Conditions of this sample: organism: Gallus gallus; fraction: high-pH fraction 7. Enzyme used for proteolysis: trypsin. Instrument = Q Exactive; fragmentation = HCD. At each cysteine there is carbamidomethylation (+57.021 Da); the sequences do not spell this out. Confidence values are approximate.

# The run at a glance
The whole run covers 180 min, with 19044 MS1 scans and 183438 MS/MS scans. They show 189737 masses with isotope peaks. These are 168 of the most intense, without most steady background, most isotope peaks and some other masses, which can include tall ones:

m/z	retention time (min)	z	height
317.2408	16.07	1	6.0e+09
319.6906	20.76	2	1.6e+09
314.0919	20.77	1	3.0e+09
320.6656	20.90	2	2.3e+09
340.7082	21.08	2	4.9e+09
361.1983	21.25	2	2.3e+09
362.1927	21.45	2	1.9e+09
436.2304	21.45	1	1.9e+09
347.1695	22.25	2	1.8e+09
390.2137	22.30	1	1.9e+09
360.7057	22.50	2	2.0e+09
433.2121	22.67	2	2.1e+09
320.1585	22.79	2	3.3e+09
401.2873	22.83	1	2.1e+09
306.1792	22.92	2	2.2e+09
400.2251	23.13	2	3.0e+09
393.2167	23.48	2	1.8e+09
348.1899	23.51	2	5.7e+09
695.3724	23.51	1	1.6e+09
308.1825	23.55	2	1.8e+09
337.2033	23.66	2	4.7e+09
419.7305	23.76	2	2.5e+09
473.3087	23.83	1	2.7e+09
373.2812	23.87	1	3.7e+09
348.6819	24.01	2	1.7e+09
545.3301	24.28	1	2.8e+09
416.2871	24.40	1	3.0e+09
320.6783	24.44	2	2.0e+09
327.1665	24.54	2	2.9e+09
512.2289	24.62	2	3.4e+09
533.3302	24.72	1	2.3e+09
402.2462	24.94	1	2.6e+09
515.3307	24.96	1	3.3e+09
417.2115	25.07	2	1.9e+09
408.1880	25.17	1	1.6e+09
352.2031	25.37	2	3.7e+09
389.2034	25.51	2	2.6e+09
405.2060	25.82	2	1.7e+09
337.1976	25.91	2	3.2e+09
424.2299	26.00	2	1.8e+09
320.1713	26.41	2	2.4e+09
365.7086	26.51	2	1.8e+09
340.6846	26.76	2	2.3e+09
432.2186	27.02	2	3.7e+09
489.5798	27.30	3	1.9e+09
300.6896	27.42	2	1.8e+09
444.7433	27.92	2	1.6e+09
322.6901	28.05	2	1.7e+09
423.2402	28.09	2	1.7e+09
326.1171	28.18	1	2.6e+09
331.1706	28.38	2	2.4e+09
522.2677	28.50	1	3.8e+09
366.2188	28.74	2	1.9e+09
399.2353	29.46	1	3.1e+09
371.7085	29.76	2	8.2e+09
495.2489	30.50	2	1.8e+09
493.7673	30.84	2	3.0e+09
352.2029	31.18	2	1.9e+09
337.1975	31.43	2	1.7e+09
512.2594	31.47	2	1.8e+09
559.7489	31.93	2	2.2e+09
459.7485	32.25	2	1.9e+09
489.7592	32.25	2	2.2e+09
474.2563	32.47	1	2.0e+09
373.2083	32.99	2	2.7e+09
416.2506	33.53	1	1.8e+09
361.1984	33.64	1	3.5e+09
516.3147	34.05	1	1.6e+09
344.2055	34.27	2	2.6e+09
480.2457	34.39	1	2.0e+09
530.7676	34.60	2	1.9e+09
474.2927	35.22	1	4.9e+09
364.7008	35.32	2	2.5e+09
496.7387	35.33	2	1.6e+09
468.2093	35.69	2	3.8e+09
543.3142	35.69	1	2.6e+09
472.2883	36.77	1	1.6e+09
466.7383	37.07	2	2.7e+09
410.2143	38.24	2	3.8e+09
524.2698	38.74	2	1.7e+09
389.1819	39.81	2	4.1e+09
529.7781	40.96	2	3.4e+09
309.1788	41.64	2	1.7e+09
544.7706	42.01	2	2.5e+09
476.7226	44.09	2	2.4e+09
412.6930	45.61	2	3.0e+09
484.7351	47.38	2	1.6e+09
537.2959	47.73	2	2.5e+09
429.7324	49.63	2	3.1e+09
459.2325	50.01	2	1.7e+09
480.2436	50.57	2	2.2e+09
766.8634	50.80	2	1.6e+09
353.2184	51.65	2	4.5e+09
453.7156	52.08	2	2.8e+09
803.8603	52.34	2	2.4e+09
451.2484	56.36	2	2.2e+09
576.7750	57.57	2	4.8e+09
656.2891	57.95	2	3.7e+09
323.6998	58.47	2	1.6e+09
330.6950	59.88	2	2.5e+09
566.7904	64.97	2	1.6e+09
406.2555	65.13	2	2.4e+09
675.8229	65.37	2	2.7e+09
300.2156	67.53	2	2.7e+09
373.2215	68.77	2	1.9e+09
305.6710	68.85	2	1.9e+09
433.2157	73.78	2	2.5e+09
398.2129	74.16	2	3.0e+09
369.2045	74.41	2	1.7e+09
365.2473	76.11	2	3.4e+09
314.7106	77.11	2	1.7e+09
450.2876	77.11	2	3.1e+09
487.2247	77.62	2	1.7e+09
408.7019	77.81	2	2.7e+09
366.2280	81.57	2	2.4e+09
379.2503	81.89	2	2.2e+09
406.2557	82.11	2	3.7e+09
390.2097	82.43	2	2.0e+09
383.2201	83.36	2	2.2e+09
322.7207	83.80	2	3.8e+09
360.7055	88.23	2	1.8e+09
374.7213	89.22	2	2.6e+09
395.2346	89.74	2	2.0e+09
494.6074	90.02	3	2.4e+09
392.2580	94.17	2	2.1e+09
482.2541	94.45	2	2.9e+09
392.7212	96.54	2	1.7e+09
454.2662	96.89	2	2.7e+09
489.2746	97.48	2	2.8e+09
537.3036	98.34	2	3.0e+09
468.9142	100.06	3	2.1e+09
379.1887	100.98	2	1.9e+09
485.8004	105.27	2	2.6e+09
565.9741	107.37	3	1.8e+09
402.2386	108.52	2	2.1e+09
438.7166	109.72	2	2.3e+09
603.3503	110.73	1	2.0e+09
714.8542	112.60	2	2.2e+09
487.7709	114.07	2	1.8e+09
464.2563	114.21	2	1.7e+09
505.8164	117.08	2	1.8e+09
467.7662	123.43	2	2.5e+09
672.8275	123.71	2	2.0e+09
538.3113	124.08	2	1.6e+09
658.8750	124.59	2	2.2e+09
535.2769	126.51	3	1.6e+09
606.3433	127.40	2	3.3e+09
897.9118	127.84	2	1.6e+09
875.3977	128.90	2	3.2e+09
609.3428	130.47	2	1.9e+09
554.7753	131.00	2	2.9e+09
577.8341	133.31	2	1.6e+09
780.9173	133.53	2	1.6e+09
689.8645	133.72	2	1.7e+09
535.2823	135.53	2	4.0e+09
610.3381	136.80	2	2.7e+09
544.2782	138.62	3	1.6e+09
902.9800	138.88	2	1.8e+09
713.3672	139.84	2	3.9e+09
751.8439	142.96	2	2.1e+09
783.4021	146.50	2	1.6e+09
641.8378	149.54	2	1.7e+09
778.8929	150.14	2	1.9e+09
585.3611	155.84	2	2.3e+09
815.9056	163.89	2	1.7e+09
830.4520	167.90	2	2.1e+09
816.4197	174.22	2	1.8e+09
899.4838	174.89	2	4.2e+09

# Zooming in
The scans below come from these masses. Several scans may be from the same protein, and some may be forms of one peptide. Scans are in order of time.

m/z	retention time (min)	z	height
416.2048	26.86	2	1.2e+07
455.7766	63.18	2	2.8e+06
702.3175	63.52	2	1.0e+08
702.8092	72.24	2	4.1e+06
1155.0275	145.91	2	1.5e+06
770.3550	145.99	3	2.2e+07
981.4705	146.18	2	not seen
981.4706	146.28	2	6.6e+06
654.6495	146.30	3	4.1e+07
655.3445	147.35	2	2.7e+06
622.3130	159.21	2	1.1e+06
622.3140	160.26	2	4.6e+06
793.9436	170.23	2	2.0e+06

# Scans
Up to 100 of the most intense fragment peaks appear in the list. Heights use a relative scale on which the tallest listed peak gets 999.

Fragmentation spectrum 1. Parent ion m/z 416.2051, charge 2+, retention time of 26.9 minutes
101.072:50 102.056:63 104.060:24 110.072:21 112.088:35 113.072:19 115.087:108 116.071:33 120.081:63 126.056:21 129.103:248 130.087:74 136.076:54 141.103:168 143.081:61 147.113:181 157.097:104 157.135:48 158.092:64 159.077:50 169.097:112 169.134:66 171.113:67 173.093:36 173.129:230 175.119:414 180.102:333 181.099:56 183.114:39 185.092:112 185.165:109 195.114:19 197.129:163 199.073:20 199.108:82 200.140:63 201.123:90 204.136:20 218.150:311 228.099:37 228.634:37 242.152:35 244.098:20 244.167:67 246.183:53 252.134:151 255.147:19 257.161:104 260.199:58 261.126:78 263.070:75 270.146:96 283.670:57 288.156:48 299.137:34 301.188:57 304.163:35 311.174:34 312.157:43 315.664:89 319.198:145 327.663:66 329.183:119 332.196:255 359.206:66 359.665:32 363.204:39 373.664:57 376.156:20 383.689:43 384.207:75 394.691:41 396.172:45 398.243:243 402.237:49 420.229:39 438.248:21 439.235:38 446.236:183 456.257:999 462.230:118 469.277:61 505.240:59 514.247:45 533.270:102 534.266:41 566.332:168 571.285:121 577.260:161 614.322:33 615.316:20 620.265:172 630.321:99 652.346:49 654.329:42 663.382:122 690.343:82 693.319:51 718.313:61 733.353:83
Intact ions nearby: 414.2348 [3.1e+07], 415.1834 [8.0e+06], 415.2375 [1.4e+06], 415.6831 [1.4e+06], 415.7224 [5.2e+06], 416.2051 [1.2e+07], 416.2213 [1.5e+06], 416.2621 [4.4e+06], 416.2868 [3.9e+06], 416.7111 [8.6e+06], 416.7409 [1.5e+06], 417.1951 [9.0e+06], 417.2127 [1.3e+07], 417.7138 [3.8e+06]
Peak identities: 112.088 [imm. R-NH3], 158.092 [y1-NH3], 175.119 [y1], 197.129 [b2-CH4SO], 228.634 [y4++], 261.126 [b2], 312.157 [b3-CH4SO], 327.663 [y6-CH4SO++], 359.206 [y3], 359.665 [y6++], 376.156 [b3], 384.207 [precursor-CH4SO++], 438.248 [y4-H2O], 439.235 [y4-NH3], 456.257 [y4], 571.285 [y5], 718.313 [y6]
Best match: LM(+15.99)DPPSR, 0.98

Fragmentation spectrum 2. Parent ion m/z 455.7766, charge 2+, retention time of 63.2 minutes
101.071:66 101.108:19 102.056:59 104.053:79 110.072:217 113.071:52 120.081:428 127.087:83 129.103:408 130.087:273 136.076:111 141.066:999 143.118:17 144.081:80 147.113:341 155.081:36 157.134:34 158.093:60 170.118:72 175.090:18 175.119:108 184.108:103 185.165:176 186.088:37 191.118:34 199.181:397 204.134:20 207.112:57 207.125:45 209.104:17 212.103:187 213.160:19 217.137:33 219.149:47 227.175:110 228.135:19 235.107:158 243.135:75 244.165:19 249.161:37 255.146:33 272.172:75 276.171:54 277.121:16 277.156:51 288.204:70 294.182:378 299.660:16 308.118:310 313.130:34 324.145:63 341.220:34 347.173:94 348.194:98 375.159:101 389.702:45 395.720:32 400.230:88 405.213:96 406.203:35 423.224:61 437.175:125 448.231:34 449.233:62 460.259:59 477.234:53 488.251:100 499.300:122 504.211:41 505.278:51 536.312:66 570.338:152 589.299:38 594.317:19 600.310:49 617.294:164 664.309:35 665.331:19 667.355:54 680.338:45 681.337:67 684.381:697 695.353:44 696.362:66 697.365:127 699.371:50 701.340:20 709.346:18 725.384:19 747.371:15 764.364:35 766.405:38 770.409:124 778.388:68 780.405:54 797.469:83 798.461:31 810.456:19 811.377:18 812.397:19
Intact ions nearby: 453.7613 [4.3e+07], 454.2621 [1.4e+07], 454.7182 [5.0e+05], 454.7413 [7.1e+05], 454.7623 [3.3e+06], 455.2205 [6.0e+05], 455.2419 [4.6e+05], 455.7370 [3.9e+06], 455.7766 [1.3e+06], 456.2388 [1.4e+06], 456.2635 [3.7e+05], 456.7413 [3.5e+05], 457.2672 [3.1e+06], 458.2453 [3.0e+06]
Peak identities: 101.071 [imm. Q], 158.093 [y1-NH3], 175.119 [y1], 199.181 [a2], 227.175 [b2], 255.146 [y2-NH3], 272.172 [y2], 277.156 [y5-NH3++], 341.220 [b3], 400.230 [y3], 499.300 [y4], 570.338 [y5], 667.355 [y6-NH3], 684.381 [y6], 797.469 [y7]
Best match: LLNAVQPR, 0.99

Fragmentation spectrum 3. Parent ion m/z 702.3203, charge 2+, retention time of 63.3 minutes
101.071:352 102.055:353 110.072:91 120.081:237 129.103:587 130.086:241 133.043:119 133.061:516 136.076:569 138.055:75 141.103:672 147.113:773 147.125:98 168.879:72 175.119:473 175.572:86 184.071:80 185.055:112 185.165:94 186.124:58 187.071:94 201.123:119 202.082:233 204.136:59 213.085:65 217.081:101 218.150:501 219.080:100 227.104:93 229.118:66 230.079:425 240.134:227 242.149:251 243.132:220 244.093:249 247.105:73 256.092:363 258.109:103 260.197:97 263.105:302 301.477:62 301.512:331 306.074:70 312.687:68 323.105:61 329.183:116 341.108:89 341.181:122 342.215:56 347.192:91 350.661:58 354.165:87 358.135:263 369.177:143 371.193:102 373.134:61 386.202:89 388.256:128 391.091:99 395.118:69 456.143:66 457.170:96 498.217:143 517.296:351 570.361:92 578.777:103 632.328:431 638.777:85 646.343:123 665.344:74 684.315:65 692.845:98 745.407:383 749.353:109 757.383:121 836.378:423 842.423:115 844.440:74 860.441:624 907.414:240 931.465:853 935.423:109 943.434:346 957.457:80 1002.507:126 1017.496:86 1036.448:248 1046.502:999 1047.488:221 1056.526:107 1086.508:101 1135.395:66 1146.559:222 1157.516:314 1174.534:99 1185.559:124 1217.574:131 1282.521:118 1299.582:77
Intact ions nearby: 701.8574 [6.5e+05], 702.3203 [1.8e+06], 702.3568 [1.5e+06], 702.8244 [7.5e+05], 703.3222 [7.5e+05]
Peak identities: 101.071 [imm. Q], 102.055 [imm. E], 129.103 [y1-H2O], 130.086 [y1-NH3], 147.113 [y1], 202.082 [a2], 230.079 [b2], 260.197 [y2], 341.108 [b3-NH3], 358.135 [b3], 371.193 [internal EQL], 373.134 [internal DEQ], 388.256 [y3], 456.143 [b4-NH3], 517.296 [y4], 578.777 [y10-H2O++], 632.328 [y5], 745.407 [y6], 842.423 [y7-H2O], 860.441 [y7], 931.465 [y8], 1046.502 [y9], 1157.516 [y10-NH3]
Best match: NDQDADLDEQLK, 0.99

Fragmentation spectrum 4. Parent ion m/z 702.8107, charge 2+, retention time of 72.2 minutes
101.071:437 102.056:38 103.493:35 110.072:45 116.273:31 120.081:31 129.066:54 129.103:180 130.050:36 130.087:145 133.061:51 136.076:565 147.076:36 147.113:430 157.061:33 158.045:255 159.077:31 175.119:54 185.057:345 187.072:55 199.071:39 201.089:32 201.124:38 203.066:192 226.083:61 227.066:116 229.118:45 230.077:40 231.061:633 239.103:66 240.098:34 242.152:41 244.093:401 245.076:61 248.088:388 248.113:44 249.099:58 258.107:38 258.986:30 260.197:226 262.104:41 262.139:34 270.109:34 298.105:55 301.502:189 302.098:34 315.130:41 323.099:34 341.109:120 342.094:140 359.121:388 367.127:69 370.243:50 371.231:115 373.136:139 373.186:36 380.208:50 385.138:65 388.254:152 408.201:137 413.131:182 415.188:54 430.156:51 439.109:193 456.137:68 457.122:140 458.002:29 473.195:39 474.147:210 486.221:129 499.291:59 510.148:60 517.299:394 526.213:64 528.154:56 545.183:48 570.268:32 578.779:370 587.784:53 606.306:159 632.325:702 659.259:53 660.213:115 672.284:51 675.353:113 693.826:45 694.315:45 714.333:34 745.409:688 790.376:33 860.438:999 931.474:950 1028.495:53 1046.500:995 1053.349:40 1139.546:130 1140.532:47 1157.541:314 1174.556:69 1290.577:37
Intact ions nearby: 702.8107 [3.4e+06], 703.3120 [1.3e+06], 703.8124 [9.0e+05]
Against scan 3, the neutral mass is about 0.98 Da heavier. The peaks in common include that scan's y2, y3, y4, y5, y6, y7, y8 and y9. Moved by the same mass: that scan's b2 to 231.061, b3 to 359.121.
Peak identities: 101.071 [imm. Q], 102.056 [imm. E], 129.103 [y1-H2O], 130.087 [y1-NH3], 147.113 [y1], 159.077 [internal DA-CO], 187.072 [internal DA], 201.124 [internal DL-CO], 203.066 [a2], 227.066 [internal DE-H2O], 229.118 [internal DL], 231.061 [b2], 240.098 [internal EQ-H2O], 242.152 [internal QL], 244.093 [internal DQ], 245.076 [internal DE], 258.107 [internal EQ], 260.197 [y2], 302.098 [internal DAD], 315.130 [internal QDA], 341.109 [b3-H2O], 342.094 [b3-NH3], 359.121 [b3], 370.243 [y3-H2O], 371.231 [y3-NH3], 373.136 [internal DEQ], 388.254 [y3], 430.156 [internal DQDA], 456.137 [b4-H2O], 457.122 [b4-NH3], 474.147 [b4], 486.221 [internal LDEQ], 499.291 [y4-H2O], 517.299 [y4], 528.154 [b5-NH3], 545.183 [b5], 578.779 [y10-H2O++], 587.784 [y10++], 632.325 [y5], 660.213 [b6], 745.409 [y6], 860.438 [y7], 931.474 [y8], 1028.495 [y9-H2O], 1046.500 [y9], 1157.541 [y10-NH3], 1174.556 [y10]
Best match: N(+0.98)DQDADLDEQLK, 0.80

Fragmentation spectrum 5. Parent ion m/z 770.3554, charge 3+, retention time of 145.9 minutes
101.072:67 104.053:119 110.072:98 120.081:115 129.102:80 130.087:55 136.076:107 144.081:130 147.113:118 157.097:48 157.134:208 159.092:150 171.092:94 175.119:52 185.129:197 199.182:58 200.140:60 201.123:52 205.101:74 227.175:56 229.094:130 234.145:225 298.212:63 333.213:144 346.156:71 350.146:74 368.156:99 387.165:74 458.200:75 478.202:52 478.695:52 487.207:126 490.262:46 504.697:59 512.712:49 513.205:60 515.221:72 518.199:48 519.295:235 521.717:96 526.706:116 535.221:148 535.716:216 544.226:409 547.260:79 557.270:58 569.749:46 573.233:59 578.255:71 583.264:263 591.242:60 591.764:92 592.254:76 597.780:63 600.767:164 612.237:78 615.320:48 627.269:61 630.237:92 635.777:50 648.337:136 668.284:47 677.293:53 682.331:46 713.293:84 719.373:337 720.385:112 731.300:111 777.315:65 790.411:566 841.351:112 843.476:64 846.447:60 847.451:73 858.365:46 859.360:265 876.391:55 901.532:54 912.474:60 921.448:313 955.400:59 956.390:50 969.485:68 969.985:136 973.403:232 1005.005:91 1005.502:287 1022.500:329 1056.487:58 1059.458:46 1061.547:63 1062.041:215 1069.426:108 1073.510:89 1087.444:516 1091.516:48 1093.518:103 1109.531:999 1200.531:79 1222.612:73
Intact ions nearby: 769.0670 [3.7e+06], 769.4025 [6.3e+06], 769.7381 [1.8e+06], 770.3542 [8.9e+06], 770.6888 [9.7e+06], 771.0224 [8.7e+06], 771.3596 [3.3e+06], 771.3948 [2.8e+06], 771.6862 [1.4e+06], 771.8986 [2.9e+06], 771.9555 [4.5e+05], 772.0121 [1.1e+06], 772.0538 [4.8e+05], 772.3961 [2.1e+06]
Peak identities: 101.072 [imm. Q], 104.053 [imm. M], 110.072 [imm. H], 120.081 [imm. F], 129.102 [y1-H2O], 130.087 [y1-NH3], 147.113 [y1], 159.092 [imm. W], 201.123 [internal IS], 229.094 [internal NN], 234.145 [y2], 333.213 [y3], 350.146 [b3-H2O], 368.156 [b3], 387.165 [internal AEW], 458.200 [internal TQNN], 478.202 [b8-H2O++], 478.695 [b8-NH3++], 487.207 [b8++], 515.221 [b4], 519.295 [y4], 535.221 [b9-H2O++], 535.716 [b9-NH3++], 544.226 [b9++], 591.764 [b10-H2O++], 592.254 [b10-NH3++], 600.767 [b10++], 612.237 [b5-H2O], 635.777 [b11-NH3++], 648.337 [y5], 713.293 [b6-H2O], 719.373 [y6], 731.300 [b6], 790.411 [y7], 841.351 [b7-H2O], 859.360 [b7], 921.448 [y8], 955.400 [b8-H2O], 973.403 [b8], 1022.500 [y9], 1069.426 [b9-H2O], 1087.444 [b9], 1091.516 [y10-H2O], 1109.531 [y10], 1200.531 [b10], 1222.612 [y11]
Best match: ETHFDTQNNISTMAAEWVSK, 0.99

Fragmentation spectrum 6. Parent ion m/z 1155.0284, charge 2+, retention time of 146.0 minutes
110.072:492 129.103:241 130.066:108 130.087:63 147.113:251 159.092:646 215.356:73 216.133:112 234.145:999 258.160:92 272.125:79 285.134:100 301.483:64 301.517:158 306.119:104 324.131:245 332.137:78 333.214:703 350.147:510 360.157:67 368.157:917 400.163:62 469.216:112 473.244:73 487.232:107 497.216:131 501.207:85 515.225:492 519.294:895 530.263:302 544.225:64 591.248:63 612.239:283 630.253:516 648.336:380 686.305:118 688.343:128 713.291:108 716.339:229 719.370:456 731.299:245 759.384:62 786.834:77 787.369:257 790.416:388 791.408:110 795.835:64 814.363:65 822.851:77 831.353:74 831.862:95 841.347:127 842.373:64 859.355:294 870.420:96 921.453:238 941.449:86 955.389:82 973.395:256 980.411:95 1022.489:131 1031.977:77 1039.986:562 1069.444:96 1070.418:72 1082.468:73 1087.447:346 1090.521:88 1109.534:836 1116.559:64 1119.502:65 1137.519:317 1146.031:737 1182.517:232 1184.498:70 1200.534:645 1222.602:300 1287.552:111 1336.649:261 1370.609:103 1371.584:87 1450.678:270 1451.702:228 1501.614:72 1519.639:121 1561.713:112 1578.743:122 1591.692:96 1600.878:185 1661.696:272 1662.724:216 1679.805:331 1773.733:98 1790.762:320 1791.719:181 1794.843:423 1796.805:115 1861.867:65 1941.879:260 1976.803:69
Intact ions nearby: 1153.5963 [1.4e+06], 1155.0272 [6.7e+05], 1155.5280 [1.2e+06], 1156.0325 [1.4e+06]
The same neutral mass as scan 5, at another charge and at about the same time. Shared peaks include scan 5's y4, y5, y6, y7, y8, y9, y10 and y11.
Peak identities: 110.072 [imm. H], 129.103 [y1-H2O], 130.087 [y1-NH3], 147.113 [y1], 159.092 [imm. W], 216.133 [y2-H2O], 234.145 [y2], 272.125 [internal AAE], 285.134 [internal HF], 333.214 [y3], 350.147 [b3-H2O], 368.157 [b3], 400.163 [internal HFD], 487.232 [a4], 497.216 [b4-H2O], 501.207 [internal THFD], 515.225 [b4], 519.294 [y4], 612.239 [b5-H2O], 630.253 [b5], 648.336 [y5], 686.305 [b12-NH3++], 713.291 [b6-H2O], 719.370 [y6], 731.299 [b6], 786.834 [b14-H2O++], 790.416 [y7], 795.835 [b14++], 822.851 [b15-NH3++], 831.353 [b15++], 841.347 [b7-H2O], 859.355 [b7], 921.453 [y8], 955.389 [b8-H2O], 973.395 [b8], 980.411 [b17-NH3++], 1022.489 [y9], 1039.986 [y18++], 1069.444 [b9-H2O], 1070.418 [b9-NH3], 1087.447 [b9], 1090.521 [y19++], 1109.534 [y10], 1146.031 [precursor-H2O++], 1182.517 [b10-H2O], 1200.534 [b10], 1222.602 [y11], 1287.552 [b11], 1336.649 [y12], 1370.609 [b12-H2O], 1371.584 [b12-NH3], 1450.678 [y13], 1501.614 [b13-H2O], 1519.639 [b13], 1561.713 [y14-NH3], 1578.743 [y14], 1661.696 [b15], 1679.805 [y15], 1773.733 [b16-NH3], 1790.762 [b16], 1794.843 [y16], 1941.879 [y17]
Best match: ETHFDTQNNISTMAAEWVSK, 0.99

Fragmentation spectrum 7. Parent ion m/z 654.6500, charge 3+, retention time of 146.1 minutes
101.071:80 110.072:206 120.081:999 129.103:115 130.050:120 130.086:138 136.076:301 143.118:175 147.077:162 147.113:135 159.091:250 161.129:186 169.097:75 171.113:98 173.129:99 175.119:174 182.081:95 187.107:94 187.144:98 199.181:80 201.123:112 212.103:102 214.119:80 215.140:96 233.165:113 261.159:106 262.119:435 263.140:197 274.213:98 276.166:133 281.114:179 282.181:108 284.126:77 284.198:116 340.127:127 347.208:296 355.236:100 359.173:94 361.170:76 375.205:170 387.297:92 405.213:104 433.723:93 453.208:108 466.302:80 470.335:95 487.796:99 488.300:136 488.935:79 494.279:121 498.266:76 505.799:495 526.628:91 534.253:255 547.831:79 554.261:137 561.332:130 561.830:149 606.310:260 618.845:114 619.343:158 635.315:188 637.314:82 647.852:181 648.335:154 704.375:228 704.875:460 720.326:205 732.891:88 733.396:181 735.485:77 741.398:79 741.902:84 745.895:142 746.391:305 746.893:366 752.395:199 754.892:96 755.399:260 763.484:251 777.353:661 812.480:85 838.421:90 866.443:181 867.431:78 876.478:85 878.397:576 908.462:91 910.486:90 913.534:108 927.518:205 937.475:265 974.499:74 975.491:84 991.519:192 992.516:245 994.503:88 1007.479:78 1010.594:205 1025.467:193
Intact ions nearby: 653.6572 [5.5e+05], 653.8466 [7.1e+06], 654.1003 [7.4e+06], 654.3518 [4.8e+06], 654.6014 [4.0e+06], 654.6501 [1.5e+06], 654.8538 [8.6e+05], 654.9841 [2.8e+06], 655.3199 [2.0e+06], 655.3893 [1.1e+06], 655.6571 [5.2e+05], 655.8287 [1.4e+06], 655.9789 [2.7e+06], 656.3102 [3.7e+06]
Peak identities: 110.072 [imm. H], 120.081 [imm. F], 159.091 [imm. W], 175.119 [y1], 276.166 [y2], 340.127 [b3], 405.213 [y3], 433.723 [b8++], 453.208 [b4], 534.253 [y4], 554.261 [b5], 635.315 [b6-H2O], 720.326 [y5], 752.395 [b7], 777.353 [y6], 866.443 [b8], 878.397 [y7], 937.475 [b9], 1025.467 [y8]
Best match: SDHLTVVNAFTGWEETR, 0.99

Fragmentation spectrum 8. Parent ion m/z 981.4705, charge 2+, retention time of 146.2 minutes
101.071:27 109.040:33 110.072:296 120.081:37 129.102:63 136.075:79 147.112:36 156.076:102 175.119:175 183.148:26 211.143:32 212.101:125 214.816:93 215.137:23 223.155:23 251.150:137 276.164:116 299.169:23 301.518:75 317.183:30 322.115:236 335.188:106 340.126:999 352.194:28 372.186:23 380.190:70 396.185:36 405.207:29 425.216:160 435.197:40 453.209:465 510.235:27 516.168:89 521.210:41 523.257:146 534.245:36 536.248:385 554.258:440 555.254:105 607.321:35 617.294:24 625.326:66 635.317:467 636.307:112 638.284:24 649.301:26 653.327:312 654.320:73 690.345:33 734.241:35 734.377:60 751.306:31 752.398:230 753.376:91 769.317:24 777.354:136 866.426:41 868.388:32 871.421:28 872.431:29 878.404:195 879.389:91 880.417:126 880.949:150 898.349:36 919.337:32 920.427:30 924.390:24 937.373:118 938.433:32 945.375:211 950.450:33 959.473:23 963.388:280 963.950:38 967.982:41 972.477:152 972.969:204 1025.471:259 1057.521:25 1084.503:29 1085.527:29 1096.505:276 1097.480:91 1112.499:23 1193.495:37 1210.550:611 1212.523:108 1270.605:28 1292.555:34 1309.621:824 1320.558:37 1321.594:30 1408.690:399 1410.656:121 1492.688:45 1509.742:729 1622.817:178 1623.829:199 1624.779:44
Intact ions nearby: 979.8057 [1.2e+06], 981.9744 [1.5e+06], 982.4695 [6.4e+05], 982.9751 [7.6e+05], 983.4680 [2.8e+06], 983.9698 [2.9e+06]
Same neutral mass as scan 7, at another charge and at about the same time. Shared peaks include scan 7's b5, b7, y1, y2, y3, y6, y7 and y8.
Peak identities: 110.072 [imm. H], 120.081 [imm. F], 175.119 [y1], 223.155 [internal HL-CO], 251.150 [internal HL], 276.164 [y2], 322.115 [b3-H2O], 340.126 [b3], 405.207 [y3], 425.216 [a4], 435.197 [b4-H2O], 453.209 [b4], 536.248 [b5-H2O], 554.258 [b5], 635.317 [b6-H2O], 653.327 [b6], 734.377 [b7-H2O], 752.398 [b7], 777.354 [y6], 878.404 [y7], 972.477 [precursor-H2O++], 972.969 [precursor-NH3++], 1025.471 [y8], 1096.505 [y9], 1210.550 [y10], 1309.621 [y11], 1408.690 [y12], 1509.742 [y13], 1622.817 [y14], 1623.829 [y14 iso1]
Best match: SDHLTVVNAFTGWEETR, 0.99

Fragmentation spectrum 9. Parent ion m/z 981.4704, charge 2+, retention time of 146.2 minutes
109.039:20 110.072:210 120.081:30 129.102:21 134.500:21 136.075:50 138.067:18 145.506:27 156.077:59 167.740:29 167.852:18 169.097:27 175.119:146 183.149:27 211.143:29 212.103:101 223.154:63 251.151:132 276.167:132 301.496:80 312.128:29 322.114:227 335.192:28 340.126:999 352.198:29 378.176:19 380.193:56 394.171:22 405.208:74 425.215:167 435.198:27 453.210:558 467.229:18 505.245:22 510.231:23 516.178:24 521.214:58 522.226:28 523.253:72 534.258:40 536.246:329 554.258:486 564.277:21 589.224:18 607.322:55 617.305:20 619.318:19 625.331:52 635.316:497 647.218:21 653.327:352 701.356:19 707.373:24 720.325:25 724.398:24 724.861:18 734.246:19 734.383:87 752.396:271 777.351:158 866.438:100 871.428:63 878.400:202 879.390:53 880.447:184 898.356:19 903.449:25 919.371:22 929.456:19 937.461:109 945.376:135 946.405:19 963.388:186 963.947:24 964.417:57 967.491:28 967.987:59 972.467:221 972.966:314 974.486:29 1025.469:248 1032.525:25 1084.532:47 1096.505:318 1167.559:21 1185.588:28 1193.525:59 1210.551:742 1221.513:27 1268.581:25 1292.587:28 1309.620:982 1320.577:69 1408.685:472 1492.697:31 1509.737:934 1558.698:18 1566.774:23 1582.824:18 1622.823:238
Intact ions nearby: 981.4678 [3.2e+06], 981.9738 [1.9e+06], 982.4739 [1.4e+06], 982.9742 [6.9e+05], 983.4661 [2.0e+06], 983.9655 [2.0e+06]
Same precursor as scan 8 and at about the same time. Recurring here: that scan's y7, y8, y9, y10, y11, y12, y13 and y14.
Peak identities: 110.072 [imm. H], 120.081 [imm. F], 175.119 [y1], 223.154 [internal HL-CO], 251.151 [internal HL], 276.167 [y2], 312.128 [a3], 322.114 [b3-H2O], 340.126 [b3], 352.198 [internal HLT], 405.208 [y3], 425.215 [b8-NH3++], 435.198 [b4-H2O], 453.210 [b4], 467.229 [internal DHLT], 534.258 [y4], 536.246 [b5-H2O], 554.258 [b5], 625.331 [a6], 635.316 [b6-H2O], 653.327 [b6], 720.325 [y5], 724.398 [a7], 734.383 [b7-H2O], 752.396 [b7], 777.351 [y6], 866.438 [b8], 871.428 [y15-H2O++], 878.400 [y7], 880.447 [y15++], 972.467 [precursor-H2O++], 972.966 [precursor-NH3++], 1025.469 [y8], 1084.532 [b10], 1096.505 [y9], 1185.588 [b11], 1193.525 [y10-NH3], 1210.551 [y10], 1292.587 [y11-NH3], 1309.620 [y11], 1408.685 [y12], 1492.697 [y13-NH3], 1509.737 [y13], 1622.823 [y14]
Best match: SDHLTVVNAFTGWEETR, 0.99

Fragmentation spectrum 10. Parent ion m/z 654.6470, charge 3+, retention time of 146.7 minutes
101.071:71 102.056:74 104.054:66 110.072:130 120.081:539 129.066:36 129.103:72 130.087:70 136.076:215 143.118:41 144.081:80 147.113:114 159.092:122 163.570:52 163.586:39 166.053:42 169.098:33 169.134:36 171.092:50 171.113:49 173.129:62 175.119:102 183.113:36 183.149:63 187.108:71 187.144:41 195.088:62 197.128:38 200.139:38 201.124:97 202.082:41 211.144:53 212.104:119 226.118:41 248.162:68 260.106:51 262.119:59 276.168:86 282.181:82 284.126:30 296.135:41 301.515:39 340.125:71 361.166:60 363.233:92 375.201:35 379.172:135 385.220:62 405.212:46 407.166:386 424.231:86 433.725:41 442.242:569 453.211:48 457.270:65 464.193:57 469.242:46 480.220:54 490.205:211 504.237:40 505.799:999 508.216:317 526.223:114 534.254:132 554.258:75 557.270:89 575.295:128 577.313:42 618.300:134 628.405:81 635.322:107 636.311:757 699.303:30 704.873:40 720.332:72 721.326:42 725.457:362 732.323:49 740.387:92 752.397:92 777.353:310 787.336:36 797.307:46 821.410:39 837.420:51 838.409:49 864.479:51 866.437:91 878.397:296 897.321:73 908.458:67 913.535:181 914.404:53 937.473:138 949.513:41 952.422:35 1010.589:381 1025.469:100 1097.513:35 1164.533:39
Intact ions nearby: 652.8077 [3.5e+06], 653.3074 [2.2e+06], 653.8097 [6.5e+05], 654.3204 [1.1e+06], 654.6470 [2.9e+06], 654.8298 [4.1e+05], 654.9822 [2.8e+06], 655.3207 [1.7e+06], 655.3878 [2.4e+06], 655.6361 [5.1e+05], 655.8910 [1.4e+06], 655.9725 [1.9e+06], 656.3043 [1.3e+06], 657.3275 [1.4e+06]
Same neutral mass as scan 9, in a different charge state and at about the same time. Recurring here: that scan's y1, y2, y3, y4, y5, y6, y7 and y8.
Peak identities: 102.056 [imm. E], 110.072 [imm. H], 120.081 [imm. F], 159.092 [imm. W], 175.119 [y1], 276.168 [y2], 340.125 [b3], 405.212 [y3], 433.725 [b8++], 453.211 [b4], 469.242 [b9++], 504.237 [y8-H2O++], 534.254 [y4], 554.258 [b5], 635.322 [b6-H2O], 720.332 [y5], 752.397 [b7], 777.353 [y6], 866.437 [b8], 878.397 [y7], 937.473 [b9], 1025.469 [y8]
Best match: SDHLTVVNAFTGWEETR, 0.99

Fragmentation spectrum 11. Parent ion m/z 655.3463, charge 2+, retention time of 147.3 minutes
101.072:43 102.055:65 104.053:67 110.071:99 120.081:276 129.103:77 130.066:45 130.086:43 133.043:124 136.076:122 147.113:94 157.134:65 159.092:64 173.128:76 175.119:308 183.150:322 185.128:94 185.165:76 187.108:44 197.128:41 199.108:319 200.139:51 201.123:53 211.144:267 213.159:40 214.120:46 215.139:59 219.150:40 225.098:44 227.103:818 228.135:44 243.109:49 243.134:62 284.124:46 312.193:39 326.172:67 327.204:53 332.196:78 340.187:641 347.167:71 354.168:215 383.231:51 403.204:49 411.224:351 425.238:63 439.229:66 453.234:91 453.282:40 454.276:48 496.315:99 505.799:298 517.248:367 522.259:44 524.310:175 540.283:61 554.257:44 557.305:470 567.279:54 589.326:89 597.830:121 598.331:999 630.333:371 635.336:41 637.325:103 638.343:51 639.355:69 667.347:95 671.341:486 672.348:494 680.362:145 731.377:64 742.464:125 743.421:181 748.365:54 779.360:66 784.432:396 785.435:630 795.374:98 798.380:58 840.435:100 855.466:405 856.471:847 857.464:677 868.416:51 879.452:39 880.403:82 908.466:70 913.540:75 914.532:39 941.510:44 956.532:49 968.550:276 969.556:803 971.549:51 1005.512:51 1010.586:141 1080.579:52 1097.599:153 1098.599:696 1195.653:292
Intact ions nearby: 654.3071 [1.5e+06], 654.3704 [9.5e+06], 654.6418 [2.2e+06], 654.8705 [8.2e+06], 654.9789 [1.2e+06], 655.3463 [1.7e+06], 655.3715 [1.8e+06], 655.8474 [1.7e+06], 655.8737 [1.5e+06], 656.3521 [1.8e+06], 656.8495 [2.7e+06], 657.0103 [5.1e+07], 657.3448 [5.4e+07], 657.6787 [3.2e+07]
Peak identities: 101.072 [imm. Q], 102.055 [imm. E], 175.119 [y1], 326.172 [a3], 354.168 [b3], 403.204 [y3], 425.238 [a4], 453.234 [b4], 517.248 [y4], 567.279 [b5], 630.333 [y5], 680.362 [b6], 743.421 [y6], 840.435 [y7-NH3], 857.464 [y7], 956.532 [y8]
Best match: (-17.03)-QELVNLINNNR, 0.99

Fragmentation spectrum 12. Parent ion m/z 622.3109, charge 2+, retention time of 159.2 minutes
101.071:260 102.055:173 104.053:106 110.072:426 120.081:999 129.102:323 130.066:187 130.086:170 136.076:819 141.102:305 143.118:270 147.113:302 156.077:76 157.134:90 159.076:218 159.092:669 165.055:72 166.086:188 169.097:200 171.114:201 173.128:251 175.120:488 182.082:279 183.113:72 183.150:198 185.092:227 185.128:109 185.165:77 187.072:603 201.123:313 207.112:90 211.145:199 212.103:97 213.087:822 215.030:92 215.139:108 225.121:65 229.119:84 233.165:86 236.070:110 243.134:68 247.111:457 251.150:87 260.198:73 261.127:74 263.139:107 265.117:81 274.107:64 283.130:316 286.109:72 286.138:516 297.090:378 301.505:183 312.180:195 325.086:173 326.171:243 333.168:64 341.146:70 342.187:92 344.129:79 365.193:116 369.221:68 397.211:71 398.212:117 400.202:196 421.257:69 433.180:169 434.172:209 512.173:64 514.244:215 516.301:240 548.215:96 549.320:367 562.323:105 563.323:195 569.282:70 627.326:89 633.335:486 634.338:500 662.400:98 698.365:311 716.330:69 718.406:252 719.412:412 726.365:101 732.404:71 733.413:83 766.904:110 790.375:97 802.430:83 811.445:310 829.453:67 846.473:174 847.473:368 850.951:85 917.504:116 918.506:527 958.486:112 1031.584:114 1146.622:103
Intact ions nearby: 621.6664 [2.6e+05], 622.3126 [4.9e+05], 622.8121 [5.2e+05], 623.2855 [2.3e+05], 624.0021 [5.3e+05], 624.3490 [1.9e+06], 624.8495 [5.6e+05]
Peak identities: 104.053 [imm. M], 110.072 [imm. H], 159.076 [a2], 187.072 [b2], 263.139 [y2], 286.138 [b3], 400.202 [y3], 433.180 [b4], 514.244 [y4], 627.326 [y5], 698.365 [y6], 811.445 [y7], 958.486 [y8]
Best match: DAVM(+15.99)LAINHLM, 0.99

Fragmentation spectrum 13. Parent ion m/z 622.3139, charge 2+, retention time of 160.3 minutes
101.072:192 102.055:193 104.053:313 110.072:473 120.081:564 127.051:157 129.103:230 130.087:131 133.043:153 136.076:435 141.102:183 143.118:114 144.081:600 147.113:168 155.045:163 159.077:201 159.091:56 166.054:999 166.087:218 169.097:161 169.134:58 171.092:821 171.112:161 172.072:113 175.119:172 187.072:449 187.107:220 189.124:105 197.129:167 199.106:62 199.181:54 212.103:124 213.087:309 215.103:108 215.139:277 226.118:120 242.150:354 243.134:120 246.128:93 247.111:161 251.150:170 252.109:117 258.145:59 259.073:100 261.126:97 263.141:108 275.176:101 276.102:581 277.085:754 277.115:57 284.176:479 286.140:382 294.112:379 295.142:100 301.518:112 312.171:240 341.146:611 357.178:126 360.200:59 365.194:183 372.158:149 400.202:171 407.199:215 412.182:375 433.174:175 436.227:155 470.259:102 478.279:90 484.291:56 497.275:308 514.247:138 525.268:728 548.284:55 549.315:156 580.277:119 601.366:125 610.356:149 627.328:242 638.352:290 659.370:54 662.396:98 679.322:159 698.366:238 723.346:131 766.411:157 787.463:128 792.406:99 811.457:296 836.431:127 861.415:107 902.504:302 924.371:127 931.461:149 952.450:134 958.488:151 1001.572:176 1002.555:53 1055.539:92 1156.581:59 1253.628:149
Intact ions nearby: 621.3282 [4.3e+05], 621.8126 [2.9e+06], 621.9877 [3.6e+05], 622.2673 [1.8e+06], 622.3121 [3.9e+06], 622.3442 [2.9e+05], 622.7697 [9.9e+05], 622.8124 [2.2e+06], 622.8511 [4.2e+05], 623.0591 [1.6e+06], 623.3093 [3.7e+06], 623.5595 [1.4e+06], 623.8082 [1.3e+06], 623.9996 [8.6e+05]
The same precursor as scan 12. Shared peaks include that scan's b4, y2, y3, y4, y5, y6, y7 and y8.
Peak identities: 104.053 [imm. M], 110.072 [imm. H], 159.077 [a2], 187.072 [b2], 258.145 [a3], 263.141 [y2], 286.140 [b3], 400.202 [y3], 433.174 [b4], 514.247 [y4], 627.328 [y5], 698.366 [y6], 811.457 [y7], 958.488 [y8]
Best match: DAVM(+15.99)LAINHLM, 0.95

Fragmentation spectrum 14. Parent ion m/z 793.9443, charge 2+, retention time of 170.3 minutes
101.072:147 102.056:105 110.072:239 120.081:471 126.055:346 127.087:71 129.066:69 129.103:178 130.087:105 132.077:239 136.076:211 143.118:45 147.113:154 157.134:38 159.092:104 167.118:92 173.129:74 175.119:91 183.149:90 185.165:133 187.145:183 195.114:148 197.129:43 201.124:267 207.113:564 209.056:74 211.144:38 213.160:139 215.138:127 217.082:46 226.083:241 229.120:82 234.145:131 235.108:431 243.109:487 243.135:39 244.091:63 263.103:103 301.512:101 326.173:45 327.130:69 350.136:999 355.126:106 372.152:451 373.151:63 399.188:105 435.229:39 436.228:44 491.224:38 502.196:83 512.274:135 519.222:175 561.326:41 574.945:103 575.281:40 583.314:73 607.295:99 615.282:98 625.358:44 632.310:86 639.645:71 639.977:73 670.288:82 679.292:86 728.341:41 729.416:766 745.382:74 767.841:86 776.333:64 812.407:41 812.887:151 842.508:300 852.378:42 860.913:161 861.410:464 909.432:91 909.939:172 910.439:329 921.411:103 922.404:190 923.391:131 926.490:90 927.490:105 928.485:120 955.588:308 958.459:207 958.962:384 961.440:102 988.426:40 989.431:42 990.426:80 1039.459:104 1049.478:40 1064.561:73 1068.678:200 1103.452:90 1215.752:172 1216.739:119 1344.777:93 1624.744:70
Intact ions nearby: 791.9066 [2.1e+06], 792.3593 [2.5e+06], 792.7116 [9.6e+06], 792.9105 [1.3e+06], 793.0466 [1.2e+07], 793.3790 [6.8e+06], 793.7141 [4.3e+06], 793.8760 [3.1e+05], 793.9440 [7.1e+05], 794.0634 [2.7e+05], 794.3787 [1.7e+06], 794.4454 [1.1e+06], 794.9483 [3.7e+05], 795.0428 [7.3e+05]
Peak identities: 101.072 [imm. Q], 102.056 [imm. E], 120.081 [imm. F], 129.103 [y1-H2O], 130.087 [y1-NH3], 147.113 [y1], 201.124 [y2-NH3], 226.083 [b2-NH3], 243.109 [b2], 355.126 [b3-NH3], 372.152 [b3], 399.188 [internal PATE], 491.224 [a4], 502.196 [b4-NH3], 512.274 [internal PATEI], 519.222 [b4], 561.326 [y5], 583.314 [internal PATEIA], 615.282 [b5-NH3], 632.310 [b5], 729.416 [y7], 745.382 [b6], 842.508 [y8], 955.588 [y9], 1068.678 [y10], 1215.752 [y11], 1344.777 [y12]
Best match: NQEFLLLPATEIAK, 0.99

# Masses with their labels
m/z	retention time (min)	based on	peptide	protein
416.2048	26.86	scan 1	LM(+15.99)DPPSR	DHX36
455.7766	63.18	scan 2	LLNAVQPR	DHX36
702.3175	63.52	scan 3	NDQDADLDEQLK	DHX36
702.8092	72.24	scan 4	N(+0.98)DQDADLDEQLK (uncertain)	DHX36, if the peptide is right
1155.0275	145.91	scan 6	ETHFDTQNNISTMAAEWVSK	DHX36
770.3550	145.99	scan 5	ETHFDTQNNISTMAAEWVSK	DHX36
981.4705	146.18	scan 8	SDHLTVVNAFTGWEETR	DHX36
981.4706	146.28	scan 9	SDHLTVVNAFTGWEETR	DHX36
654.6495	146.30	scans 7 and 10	SDHLTVVNAFTGWEETR	DHX36
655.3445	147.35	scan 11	(-17.03)-QELVNLINNNR	DHX36
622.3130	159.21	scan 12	DAVM(+15.99)LAINHLM	DHX36
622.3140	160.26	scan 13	DAVM(+15.99)LAINHLM	DHX36
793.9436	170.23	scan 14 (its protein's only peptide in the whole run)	NQEFLLLPATEIAK	KLHL5 (rests on one peptide)

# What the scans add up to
- Scans 1, 2, 3, 5, 6, 7, 8, 9, 10, 11, 12 and 13: 7 peptides of ATP-dependent DNA/RNA helicase DHX36 (DHX36, A0A1D5PHB6). These scans cover residues 86-93, 153-164, 193-203, 553-572, 637-654 and 733-749 of its 987 residues. Scan 4 may belong here too.